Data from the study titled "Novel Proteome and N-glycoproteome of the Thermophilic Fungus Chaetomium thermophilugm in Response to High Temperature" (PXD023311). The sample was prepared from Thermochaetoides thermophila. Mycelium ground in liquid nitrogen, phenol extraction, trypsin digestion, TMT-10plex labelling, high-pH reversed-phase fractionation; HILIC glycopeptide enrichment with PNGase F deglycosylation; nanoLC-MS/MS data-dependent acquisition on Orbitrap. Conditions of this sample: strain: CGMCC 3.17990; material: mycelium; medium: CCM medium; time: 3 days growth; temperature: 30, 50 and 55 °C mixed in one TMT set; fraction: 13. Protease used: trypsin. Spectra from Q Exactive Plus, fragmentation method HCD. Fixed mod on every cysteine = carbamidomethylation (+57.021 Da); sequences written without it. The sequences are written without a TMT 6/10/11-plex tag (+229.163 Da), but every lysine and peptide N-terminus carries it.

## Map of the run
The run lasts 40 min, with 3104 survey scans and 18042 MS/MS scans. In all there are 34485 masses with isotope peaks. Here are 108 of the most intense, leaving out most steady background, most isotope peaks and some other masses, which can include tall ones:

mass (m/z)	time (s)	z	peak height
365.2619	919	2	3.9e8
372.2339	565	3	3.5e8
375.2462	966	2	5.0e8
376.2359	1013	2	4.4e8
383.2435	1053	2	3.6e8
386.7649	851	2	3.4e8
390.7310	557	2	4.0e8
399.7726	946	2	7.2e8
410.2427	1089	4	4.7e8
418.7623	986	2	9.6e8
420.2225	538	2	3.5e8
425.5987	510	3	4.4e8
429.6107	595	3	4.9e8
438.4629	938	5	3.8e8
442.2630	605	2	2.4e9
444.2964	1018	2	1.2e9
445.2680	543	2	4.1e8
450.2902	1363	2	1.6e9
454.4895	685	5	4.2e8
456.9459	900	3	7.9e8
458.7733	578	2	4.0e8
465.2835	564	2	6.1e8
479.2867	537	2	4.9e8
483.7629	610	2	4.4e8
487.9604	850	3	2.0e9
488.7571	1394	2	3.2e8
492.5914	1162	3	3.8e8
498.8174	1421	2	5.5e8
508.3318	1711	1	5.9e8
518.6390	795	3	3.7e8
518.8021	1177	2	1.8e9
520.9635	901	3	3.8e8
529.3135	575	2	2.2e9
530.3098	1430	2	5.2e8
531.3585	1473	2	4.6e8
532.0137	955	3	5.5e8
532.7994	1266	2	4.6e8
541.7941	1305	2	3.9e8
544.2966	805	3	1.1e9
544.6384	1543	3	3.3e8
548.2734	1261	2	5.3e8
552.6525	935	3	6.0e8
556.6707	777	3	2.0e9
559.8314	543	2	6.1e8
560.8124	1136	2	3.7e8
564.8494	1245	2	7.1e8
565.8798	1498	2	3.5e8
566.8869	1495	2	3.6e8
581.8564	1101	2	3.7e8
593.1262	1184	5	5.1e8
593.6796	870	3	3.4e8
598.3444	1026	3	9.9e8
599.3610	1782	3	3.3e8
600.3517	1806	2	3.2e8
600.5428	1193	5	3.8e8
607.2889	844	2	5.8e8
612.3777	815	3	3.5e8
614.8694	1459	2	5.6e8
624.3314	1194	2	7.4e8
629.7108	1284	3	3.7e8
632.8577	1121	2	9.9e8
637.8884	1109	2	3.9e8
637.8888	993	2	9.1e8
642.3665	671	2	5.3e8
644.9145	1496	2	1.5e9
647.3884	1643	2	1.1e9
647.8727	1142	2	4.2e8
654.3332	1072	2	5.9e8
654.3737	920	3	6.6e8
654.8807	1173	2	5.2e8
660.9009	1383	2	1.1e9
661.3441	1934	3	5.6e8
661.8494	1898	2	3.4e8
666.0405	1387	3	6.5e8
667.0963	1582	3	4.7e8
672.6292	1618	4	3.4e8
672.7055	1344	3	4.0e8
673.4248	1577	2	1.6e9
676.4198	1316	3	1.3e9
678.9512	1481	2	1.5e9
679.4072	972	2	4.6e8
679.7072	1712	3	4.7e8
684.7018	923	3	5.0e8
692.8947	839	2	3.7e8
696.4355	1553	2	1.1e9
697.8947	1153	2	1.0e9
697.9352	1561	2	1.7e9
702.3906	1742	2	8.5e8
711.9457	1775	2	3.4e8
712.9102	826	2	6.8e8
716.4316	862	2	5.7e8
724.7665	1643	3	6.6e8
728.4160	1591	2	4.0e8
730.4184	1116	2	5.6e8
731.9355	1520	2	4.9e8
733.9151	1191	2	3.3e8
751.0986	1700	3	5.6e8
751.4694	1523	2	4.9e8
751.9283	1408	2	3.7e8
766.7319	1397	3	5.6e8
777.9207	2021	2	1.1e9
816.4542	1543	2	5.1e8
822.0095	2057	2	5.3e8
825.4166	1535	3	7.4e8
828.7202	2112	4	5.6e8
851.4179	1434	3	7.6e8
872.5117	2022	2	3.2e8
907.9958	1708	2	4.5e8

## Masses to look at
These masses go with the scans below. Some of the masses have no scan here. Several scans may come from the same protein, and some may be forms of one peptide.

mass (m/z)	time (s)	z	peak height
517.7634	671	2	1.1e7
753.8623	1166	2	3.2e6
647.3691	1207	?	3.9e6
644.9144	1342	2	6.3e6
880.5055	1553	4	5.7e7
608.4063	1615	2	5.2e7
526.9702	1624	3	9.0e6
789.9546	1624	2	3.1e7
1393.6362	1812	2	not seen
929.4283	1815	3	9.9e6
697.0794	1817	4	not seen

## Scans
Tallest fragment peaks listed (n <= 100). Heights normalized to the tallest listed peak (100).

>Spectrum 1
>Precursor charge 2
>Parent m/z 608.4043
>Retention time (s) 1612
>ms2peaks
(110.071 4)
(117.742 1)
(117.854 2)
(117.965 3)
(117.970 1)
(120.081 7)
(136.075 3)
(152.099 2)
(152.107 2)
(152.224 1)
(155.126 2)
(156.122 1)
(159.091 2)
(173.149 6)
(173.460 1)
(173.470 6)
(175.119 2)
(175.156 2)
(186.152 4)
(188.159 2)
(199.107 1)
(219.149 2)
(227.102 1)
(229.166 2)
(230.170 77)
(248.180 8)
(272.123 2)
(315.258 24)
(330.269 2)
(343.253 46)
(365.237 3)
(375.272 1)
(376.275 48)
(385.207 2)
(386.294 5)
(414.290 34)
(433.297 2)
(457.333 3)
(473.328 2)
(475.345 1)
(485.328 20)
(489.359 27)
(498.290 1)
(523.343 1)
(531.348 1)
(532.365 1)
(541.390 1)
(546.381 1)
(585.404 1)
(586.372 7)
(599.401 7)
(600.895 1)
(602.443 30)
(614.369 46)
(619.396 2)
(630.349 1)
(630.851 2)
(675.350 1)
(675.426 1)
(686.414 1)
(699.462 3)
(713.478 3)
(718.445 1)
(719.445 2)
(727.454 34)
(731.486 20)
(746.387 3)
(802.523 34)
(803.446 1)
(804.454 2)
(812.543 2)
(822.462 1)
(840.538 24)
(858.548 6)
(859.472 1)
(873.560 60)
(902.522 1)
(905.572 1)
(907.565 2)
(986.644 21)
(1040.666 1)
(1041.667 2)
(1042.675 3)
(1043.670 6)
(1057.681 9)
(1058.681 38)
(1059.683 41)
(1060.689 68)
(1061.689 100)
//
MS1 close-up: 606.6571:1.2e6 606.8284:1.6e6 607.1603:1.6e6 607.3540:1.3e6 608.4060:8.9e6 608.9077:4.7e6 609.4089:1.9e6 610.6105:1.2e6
Annotation: {"y1": 376.275, "y2": 489.359, "y3": 602.443, "y4": 731.486, "y5": 802.523, "y6": 873.560, "b1": 343.253, "b2": 414.290, "b3": 485.328, "b4": 614.369, "b5": 727.454, "b6": 840.538, "y4-H2O": 713.478, "a1": 315.258, "a2": 386.294, "a3": 457.333, "a4": 586.372, "a5": 699.462, "a6": 812.543, "parent-H2O^2+": 599.401, "internal AAE": 272.123, "internal AAEL": 385.207, "cleaved tag": 230.170}
Call: IAAELIK
Reliability: 0.45
Other candidates: IAAELLK, probability 0.30; LAAELLK, probability 0.20

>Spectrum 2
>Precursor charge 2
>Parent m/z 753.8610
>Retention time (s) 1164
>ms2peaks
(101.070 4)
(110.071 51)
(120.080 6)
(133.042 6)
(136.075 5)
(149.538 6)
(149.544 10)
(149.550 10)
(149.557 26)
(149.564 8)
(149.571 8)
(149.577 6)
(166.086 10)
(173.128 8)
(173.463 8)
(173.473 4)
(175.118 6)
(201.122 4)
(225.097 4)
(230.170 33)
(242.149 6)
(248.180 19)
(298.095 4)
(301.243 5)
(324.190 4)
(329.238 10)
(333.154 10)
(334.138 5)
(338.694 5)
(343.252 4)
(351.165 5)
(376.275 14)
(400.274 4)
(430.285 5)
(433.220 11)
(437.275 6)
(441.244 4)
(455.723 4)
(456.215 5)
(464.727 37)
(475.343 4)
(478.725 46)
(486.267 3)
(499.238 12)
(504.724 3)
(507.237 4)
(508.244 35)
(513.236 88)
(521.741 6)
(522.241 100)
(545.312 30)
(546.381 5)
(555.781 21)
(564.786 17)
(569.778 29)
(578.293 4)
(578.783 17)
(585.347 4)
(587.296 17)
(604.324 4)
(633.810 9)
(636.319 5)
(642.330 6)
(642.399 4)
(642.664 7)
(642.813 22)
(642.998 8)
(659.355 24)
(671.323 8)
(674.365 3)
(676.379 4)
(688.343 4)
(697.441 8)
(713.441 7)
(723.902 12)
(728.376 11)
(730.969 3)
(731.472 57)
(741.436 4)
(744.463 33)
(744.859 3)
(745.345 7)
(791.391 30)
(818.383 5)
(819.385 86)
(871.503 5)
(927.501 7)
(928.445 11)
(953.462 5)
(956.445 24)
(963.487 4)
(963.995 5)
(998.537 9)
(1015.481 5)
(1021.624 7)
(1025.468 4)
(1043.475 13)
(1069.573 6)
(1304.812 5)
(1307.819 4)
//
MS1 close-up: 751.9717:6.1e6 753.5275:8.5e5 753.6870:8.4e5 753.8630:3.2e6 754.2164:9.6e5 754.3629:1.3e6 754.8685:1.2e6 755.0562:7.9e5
Annotation: {"y1": 166.086, "y3": 351.165, "y6": 688.343, "b1": 329.238, "b2": 430.285, "b3": 545.312, "b4": 659.355, "b5": 819.385, "b6": 956.445, "b6^2+": 478.725, "b7": 1043.475, "b7^2+": 522.241, "b8^2+": 578.783, "b9^2+": 642.813, "b10^2+": 671.323, "y3-H2O": 333.154, "y3-NH3": 334.138, "b4-NH3": 642.330, "b7-H2O": 1025.468, "b7-H2O^2+": 513.236, "b8-H2O^2+": 569.778, "b9-H2O^2+": 633.810, "a1": 301.243, "a5": 791.391, "a6": 928.445, "a7": 1015.481, "parent-H2O^2+": 744.859, "parent-NH3^2+": 745.345, "internal SL-CO": 173.128, "internal SL": 201.122, "internal HS": 225.097, "internal LQ": 242.149, "internal CH": 298.095, "Q immonium": 101.070, "H immonium": 110.071, "F immonium": 120.080, "C(cam) immonium": 133.042, "cleaved tag": 230.170}
Call: VTDNCHSLQGF
Reliability: 0.99
Other candidates: none in contention

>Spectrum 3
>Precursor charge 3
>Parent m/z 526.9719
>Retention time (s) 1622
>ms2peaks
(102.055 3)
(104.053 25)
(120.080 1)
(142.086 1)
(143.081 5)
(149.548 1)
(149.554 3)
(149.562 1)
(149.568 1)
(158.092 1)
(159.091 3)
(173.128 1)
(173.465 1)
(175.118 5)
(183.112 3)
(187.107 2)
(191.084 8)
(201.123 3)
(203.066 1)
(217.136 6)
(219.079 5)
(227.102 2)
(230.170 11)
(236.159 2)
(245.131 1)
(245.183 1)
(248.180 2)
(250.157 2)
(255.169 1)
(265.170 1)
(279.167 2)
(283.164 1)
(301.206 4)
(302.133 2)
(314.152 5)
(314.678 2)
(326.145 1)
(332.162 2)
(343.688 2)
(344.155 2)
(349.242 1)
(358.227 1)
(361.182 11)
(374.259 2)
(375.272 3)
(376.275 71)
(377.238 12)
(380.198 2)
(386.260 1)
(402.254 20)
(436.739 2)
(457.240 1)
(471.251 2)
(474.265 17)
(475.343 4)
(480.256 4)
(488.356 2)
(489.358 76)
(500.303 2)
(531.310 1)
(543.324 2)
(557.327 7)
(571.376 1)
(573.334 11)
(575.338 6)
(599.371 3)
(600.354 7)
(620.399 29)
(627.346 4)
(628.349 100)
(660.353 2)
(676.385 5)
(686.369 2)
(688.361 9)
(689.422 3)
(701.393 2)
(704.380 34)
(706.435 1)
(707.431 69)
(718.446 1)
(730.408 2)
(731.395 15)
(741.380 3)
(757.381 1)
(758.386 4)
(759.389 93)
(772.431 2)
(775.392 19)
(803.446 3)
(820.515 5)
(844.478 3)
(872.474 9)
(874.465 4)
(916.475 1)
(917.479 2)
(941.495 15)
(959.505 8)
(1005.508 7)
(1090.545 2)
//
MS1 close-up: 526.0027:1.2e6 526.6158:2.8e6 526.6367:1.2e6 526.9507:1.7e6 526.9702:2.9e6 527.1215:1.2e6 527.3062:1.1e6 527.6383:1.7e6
Annotation: {"y1": 376.275, "y2": 489.358, "y2^2+": 245.183, "y3": 620.399, "y4": 707.431, "y5": 820.515, "b1": 301.206, "b2": 402.254, "b4": 628.349, "b5": 759.389, "b6": 872.474, "b7": 959.505, "b8": 1090.545, "y4-H2O": 689.422, "b5-H2O": 741.380, "b7-H2O": 941.495, "a2": 374.259, "a4": 600.354, "a5": 731.395, "a6": 844.478, "internal IS-CO": 173.128, "internal IS-H2O": 183.112, "internal SM-CO": 191.084, "internal IS": 201.123, "internal MI-CO": 217.136, "internal SM": 219.079, "internal PE": 227.102, "internal MI": 245.131, "internal MIS-H2O": 314.152, "internal MIS": 332.162, "E immonium": 102.055, "M immonium": 104.053, "cleaved tag": 230.170}
Call: ATPEMISMIK
Reliability: 0.99
Other candidates: none in contention

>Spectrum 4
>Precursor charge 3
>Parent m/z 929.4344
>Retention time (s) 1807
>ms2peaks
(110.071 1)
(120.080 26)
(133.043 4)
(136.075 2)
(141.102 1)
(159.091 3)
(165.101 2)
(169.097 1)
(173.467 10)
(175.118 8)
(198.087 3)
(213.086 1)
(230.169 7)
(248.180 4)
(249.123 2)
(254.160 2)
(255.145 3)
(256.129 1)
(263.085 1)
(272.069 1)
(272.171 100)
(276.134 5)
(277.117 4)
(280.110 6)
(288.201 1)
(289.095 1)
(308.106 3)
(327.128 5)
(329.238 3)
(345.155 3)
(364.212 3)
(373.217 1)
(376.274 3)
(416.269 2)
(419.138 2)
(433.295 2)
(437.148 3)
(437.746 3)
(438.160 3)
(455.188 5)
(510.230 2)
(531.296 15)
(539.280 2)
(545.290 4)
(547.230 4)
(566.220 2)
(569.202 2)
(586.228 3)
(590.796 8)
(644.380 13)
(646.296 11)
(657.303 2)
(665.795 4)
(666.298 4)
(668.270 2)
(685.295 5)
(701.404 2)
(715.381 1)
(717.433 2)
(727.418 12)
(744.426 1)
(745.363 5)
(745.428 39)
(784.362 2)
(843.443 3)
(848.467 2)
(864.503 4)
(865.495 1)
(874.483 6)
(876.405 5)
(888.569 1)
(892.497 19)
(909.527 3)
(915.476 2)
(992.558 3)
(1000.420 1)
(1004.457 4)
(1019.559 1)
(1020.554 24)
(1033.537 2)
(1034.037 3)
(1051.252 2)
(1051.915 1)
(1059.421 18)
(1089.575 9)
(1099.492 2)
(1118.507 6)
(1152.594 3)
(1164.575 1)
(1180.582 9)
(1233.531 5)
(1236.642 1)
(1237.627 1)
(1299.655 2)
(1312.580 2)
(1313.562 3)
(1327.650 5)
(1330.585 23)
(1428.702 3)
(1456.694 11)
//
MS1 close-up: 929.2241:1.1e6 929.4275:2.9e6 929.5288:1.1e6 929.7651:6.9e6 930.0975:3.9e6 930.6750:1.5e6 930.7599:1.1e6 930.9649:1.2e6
Annotation: {"y1": 175.118, "y2": 272.171, "y4": 547.230, "y5": 646.296, "y6": 745.363, "y7": 876.405, "y8": 1004.457, "y9": 1118.507, "y10": 1233.531, "y11": 1330.585, "y11^2+": 665.795, "b1": 329.238, "b2": 416.269, "b3": 531.296, "b4": 644.380, "b5": 745.428, "b6": 892.497, "b7": 1020.554, "b8": 1180.582, "b9": 1327.650, "b10": 1456.694, "y2-H2O": 254.160, "y2-NH3": 255.145, "y11-H2O": 1312.580, "y11-NH3": 1313.562, "b5-H2O": 727.418, "b6-H2O": 874.483, "a5": 717.433, "a6": 864.503, "a7": 992.558, "a8": 1152.594, "a9": 1299.655, "a10": 1428.702, "internal PN(+0.98)": 213.086, "internal TF": 249.123, "internal FQ": 276.134, "internal FE": 277.117, "internal CF-CO": 280.110, "internal QC": 289.095, "internal CF": 308.106, "internal PN(+0.98)N": 327.128, "internal CFE-H2O": 419.138, "internal CFE": 437.148, "internal PN(+0.98)NQ": 455.188, "internal PN(+0.98)NQM": 586.228, "internal PN(+0.98)NQMV": 685.295, "F immonium": 120.080, "C(cam) immonium": 133.043, "cleaved tag": 230.169, "y11^2+ iso1": 666.298}
Call: VSDLTFQCFEPN(+0.98)NQMVVCDPR
Reliability: 0.85
Other candidates: none in contention

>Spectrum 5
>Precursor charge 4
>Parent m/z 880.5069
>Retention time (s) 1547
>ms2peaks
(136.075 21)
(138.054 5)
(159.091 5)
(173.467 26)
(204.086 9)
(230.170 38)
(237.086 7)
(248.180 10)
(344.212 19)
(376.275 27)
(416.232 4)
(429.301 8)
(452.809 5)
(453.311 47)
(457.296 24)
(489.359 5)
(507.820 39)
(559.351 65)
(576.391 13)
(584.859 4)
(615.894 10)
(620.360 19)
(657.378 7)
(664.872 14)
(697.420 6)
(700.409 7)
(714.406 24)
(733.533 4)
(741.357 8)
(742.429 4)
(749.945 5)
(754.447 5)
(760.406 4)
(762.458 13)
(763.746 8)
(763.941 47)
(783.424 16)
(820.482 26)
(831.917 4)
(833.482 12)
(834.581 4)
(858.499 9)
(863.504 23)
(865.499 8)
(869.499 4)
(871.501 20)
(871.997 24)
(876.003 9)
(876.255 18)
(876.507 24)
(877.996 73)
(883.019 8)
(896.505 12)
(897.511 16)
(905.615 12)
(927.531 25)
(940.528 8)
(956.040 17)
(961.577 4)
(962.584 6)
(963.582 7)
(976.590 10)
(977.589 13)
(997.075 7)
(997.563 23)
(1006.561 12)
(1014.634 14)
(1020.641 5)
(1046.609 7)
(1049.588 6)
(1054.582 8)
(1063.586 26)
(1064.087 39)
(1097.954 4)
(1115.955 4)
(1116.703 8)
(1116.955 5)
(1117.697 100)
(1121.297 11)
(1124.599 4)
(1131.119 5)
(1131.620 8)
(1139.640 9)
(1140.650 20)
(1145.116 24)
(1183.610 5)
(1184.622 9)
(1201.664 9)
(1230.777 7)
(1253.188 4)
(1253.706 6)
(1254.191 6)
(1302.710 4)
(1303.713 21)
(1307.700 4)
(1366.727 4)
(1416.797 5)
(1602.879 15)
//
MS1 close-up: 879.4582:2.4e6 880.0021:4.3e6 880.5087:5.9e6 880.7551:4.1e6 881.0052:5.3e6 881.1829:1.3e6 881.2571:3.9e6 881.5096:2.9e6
Annotation: {"y1": 376.275, "y2": 733.533, "y3": 834.581, "y4": 905.615, "y4^2+": 453.311, "y5": 1020.641, "y6": 1117.697, "y6^2+": 559.351, "y7": 1230.777, "y7^2+": 615.894, "y8^2+": 697.420, "y9^2+": 754.447, "y11^2+": 833.482, "y12^2+": 883.019, "y13^2+": 940.528, "y14^2+": 997.075, "y15^2+": 1046.609, "y19^2+": 1253.188, "b2": 416.232, "b4": 657.378, "b5": 1014.634, "b5^2+": 507.820, "b7^2+": 584.859, "b8^2+": 664.872, "b9^2+": 714.406, "b10^2+": 763.941, "b11^2+": 820.482, "b12^2+": 877.996, "b13^2+": 927.531, "b14^2+": 956.040, "b15^2+": 1006.561, "b16^2+": 1063.586, "b17^2+": 1145.116, "b18^2+": 1201.664, "b20^2+": 1307.700, "b15-H2O^2+": 997.563, "b16-H2O^2+": 1054.582, "parent-H2O^4+": 876.003, "parent-NH3^4+": 876.255, "internal PDATK": 742.429, "Y immonium": 136.075, "cleaved tag": 230.170, "parent-NH3^4+ iso1": 876.507, "b16^2+ iso1": 1064.087}
Call: GEQLKPGCVVIDVGTNYIPDATKK
Reliability: 0.99
Other candidates: none in contention

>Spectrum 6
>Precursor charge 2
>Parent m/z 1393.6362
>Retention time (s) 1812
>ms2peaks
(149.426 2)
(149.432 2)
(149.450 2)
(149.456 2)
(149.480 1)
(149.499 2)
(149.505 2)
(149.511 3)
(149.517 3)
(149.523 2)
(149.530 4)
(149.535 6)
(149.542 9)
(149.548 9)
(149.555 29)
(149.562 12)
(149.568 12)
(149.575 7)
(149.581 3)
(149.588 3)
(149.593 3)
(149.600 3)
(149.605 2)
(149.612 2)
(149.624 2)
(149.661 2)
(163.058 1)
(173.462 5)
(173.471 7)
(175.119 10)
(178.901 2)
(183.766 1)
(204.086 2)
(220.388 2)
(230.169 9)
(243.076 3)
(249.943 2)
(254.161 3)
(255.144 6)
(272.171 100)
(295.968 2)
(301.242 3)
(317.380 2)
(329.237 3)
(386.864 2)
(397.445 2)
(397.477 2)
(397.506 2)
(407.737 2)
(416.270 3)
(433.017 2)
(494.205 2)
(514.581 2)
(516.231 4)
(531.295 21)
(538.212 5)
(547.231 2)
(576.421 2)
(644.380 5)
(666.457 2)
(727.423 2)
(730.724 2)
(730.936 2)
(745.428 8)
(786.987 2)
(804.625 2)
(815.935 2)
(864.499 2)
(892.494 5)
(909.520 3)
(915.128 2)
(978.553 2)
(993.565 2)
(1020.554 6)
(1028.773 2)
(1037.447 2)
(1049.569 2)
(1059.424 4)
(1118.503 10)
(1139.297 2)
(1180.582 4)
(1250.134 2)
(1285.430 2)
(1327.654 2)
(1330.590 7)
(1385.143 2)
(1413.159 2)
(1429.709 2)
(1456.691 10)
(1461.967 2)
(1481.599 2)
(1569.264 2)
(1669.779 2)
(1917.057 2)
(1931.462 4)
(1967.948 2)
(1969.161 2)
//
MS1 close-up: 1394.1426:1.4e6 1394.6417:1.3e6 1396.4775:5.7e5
Same neutral mass as scan 4, in a different charge state and at about the same time. The peaks in common include scan 4's b8, b9, b10, y1, y2, y4, y9 and y11.
Annotation: {"y1": 175.119, "y2": 272.171, "y4": 547.231, "y9": 1118.503, "y11": 1330.590, "b1": 329.237, "b2": 416.270, "b3": 531.295, "b4": 644.380, "b5": 745.428, "b6": 892.494, "b7": 1020.554, "b8": 1180.582, "b9": 1327.654, "b10": 1456.691, "y2-H2O": 254.161, "y2-NH3": 255.144, "b5-H2O": 727.423, "a1": 301.242, "a6": 864.499, "cleaved tag": 230.169}
Call: VSDLTFQCFEPN(+0.98)NQMVVCDPR
Reliability: 0.90
Other candidates: none in contention

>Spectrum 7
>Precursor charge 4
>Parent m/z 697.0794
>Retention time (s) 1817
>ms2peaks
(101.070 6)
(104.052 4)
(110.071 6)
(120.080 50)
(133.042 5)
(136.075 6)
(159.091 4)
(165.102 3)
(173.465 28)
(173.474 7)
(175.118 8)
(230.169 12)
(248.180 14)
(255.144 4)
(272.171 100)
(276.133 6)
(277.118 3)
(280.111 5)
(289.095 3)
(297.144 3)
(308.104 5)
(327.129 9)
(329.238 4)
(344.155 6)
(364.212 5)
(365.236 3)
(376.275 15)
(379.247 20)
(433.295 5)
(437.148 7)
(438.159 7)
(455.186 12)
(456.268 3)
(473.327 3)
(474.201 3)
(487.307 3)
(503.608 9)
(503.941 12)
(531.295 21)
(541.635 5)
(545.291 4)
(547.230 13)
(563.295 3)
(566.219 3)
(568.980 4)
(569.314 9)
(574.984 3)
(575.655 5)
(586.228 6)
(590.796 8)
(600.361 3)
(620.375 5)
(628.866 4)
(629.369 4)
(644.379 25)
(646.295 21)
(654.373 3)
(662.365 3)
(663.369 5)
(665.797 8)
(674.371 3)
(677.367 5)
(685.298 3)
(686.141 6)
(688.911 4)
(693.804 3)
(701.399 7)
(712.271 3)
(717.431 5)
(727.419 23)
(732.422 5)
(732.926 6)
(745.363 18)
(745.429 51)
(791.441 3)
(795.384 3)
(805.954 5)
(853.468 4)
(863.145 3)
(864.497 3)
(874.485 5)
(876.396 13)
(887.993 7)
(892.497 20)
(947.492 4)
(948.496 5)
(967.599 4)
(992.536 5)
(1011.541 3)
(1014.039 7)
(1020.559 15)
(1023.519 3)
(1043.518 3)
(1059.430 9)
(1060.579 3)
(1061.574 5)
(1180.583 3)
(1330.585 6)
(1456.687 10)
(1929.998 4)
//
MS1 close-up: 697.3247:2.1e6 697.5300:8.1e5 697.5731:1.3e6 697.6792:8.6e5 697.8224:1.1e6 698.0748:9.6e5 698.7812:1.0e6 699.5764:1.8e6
Compared with scan 6, this peptide measures about 0.97 Da lighter. Recurring here: that scan's b5, b6, b7, b8, b10, y1, y2 and y4.
Annotation: {"y1": 175.118, "y2": 272.171, "y4": 547.230, "y5": 646.295, "y6": 745.363, "y7": 876.396, "b1": 329.238, "b3": 531.295, "b4": 644.379, "b5": 745.429, "b6": 892.497, "b7": 1020.559, "b8": 1180.583, "b10": 1456.687, "y2-NH3": 255.144, "b5-H2O": 727.419, "b6-H2O": 874.485, "a5": 717.431, "a6": 864.497, "internal FQ": 276.133, "internal FE": 277.118, "internal CF-CO": 280.111, "internal QC": 289.095, "internal CF": 308.104, "internal CFE": 437.148, "internal EPNN": 455.186, "internal VVCD": 474.201, "Q immonium": 101.070, "M immonium": 104.052, "F immonium": 120.080, "C(cam) immonium": 133.042, "cleaved tag": 230.169}
Call: VSDLTFQCFEPNNQMVVCDPR
Reliability: 0.99
Other candidates: none in contention

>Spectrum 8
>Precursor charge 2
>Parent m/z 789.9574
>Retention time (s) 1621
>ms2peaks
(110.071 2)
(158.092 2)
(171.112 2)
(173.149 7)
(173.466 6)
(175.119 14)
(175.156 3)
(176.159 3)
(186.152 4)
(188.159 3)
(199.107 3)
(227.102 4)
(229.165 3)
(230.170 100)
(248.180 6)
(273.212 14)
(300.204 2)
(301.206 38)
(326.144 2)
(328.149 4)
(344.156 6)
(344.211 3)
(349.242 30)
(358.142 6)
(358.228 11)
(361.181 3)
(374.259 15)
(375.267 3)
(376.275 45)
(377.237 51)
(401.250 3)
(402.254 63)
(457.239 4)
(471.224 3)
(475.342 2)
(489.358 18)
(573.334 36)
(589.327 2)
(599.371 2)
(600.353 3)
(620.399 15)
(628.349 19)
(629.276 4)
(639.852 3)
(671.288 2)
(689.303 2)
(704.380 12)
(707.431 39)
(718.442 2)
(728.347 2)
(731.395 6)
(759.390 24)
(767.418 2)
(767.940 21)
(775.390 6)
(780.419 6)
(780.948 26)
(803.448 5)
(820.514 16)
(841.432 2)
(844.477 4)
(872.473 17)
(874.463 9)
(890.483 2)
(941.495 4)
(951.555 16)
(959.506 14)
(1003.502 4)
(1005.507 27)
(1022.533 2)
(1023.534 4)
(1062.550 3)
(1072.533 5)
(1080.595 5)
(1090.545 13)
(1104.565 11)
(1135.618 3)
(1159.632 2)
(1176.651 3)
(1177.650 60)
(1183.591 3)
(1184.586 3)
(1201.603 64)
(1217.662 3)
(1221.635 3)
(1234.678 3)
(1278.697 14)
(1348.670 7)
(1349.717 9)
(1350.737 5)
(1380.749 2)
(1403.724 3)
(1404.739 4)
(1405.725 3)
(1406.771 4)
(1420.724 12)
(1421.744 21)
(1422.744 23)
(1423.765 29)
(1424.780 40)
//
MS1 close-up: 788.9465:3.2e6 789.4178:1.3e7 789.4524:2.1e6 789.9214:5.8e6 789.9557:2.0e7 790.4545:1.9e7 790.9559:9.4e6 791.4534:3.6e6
The same neutral mass as scan 3, in a different charge state and at about the same time. Recurring here: that scan's b6, b7, b8, y1, y2, y3, y4 and y5.
Annotation: {"y1": 376.275, "y2": 489.358, "y3": 620.399, "y4": 707.431, "y5": 820.514, "y6": 951.555, "y7": 1080.595, "y8": 1177.650, "y8^2+": 589.327, "y9": 1278.697, "y9^2+": 639.852, "b1": 301.206, "b2": 402.254, "b4": 628.349, "b5": 759.390, "b6": 872.473, "b7": 959.506, "b8": 1090.545, "y8-H2O": 1159.632, "b7-H2O": 941.495, "b8-H2O": 1072.533, "a1": 273.212, "a2": 374.259, "a4": 600.353, "a5": 731.395, "a6": 844.477, "a8": 1062.550, "parent-H2O^2+": 780.948, "internal TP-CO": 171.112, "internal TP": 199.107, "internal PE": 227.102, "internal TPE": 328.149, "internal PEM": 358.142, "internal PEMI": 471.224, "internal PEMISM": 689.303, "cleaved tag": 230.170}
Call: ATPEMISMIK
Reliability: 0.90
Other candidates: none in contention

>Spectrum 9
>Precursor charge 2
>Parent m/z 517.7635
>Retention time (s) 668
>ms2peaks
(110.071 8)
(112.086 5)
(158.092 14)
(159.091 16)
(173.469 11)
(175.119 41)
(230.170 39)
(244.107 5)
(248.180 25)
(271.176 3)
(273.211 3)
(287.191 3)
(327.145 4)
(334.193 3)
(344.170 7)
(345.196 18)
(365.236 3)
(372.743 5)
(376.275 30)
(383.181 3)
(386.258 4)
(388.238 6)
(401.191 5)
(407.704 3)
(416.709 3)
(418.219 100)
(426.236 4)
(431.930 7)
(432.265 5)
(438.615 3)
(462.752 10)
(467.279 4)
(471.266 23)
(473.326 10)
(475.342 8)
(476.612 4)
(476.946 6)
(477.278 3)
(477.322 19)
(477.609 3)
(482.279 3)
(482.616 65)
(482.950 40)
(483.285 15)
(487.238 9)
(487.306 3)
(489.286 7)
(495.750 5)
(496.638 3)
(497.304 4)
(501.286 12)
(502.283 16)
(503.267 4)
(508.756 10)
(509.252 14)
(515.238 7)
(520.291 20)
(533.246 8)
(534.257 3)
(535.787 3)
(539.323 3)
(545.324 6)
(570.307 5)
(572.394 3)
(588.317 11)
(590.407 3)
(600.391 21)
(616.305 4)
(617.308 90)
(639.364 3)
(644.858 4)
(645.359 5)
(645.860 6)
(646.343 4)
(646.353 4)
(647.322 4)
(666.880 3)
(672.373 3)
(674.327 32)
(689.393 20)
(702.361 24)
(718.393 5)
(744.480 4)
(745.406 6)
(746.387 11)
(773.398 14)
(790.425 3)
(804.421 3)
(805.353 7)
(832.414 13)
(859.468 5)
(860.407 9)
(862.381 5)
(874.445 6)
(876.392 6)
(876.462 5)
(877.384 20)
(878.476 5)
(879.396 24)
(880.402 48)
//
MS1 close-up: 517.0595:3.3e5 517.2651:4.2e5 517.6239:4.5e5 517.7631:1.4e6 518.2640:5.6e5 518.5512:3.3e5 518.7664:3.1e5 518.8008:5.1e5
Annotation: no ion series assigned
Call: not identified

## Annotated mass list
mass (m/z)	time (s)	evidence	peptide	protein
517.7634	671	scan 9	unknown	-
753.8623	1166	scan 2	VTDNCHSLQGF	Tubulin alpha chain (G0SHT4)
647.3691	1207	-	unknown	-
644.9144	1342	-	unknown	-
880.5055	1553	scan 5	GEQLKPGCVVIDVGTNYIPDATKK	C-1-tetrahydrofolate synthase, cytoplasmic (G0S9H4)
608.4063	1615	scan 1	IAAELIK (I or L uncertain)	C-1-tetrahydrofolate synthase, cytoplasmic (G0S9H4)
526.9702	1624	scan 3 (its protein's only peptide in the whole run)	ATPEMISMIK	glutaryl-CoA dehydrogenase (ETF) (G0S2B8) (rests on one peptide)
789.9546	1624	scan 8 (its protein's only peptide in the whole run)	ATPEMISMIK	glutaryl-CoA dehydrogenase (ETF) (G0S2B8) (rests on one peptide)
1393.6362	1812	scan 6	VSDLTFQCFEPN(+0.98)NQMVVCDPR	Tubulin alpha chain (G0SHT4)
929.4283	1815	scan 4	VSDLTFQCFEPN(+0.98)NQMVVCDPR	Tubulin alpha chain (G0SHT4)
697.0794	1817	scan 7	VSDLTFQCFEPNNQMVVCDPR	Tubulin alpha chain (G0SHT4)

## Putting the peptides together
- Scans 1 and 5: 2 peptides of C-1-tetrahydrofolate synthase, cytoplasmic (CTHT_0045900, G0S9H4, Chaetomium thermophilum). These scans cover residues 198-204 and 355-378 of its 1074 residues.
- Scans 2, 4, 6 and 7: 2 peptides of Tubulin alpha chain (CTHT_0073290, G0SHT4, Chaetomium thermophilum). These scans cover residues 126-136 and 289-309 of its 454 residues.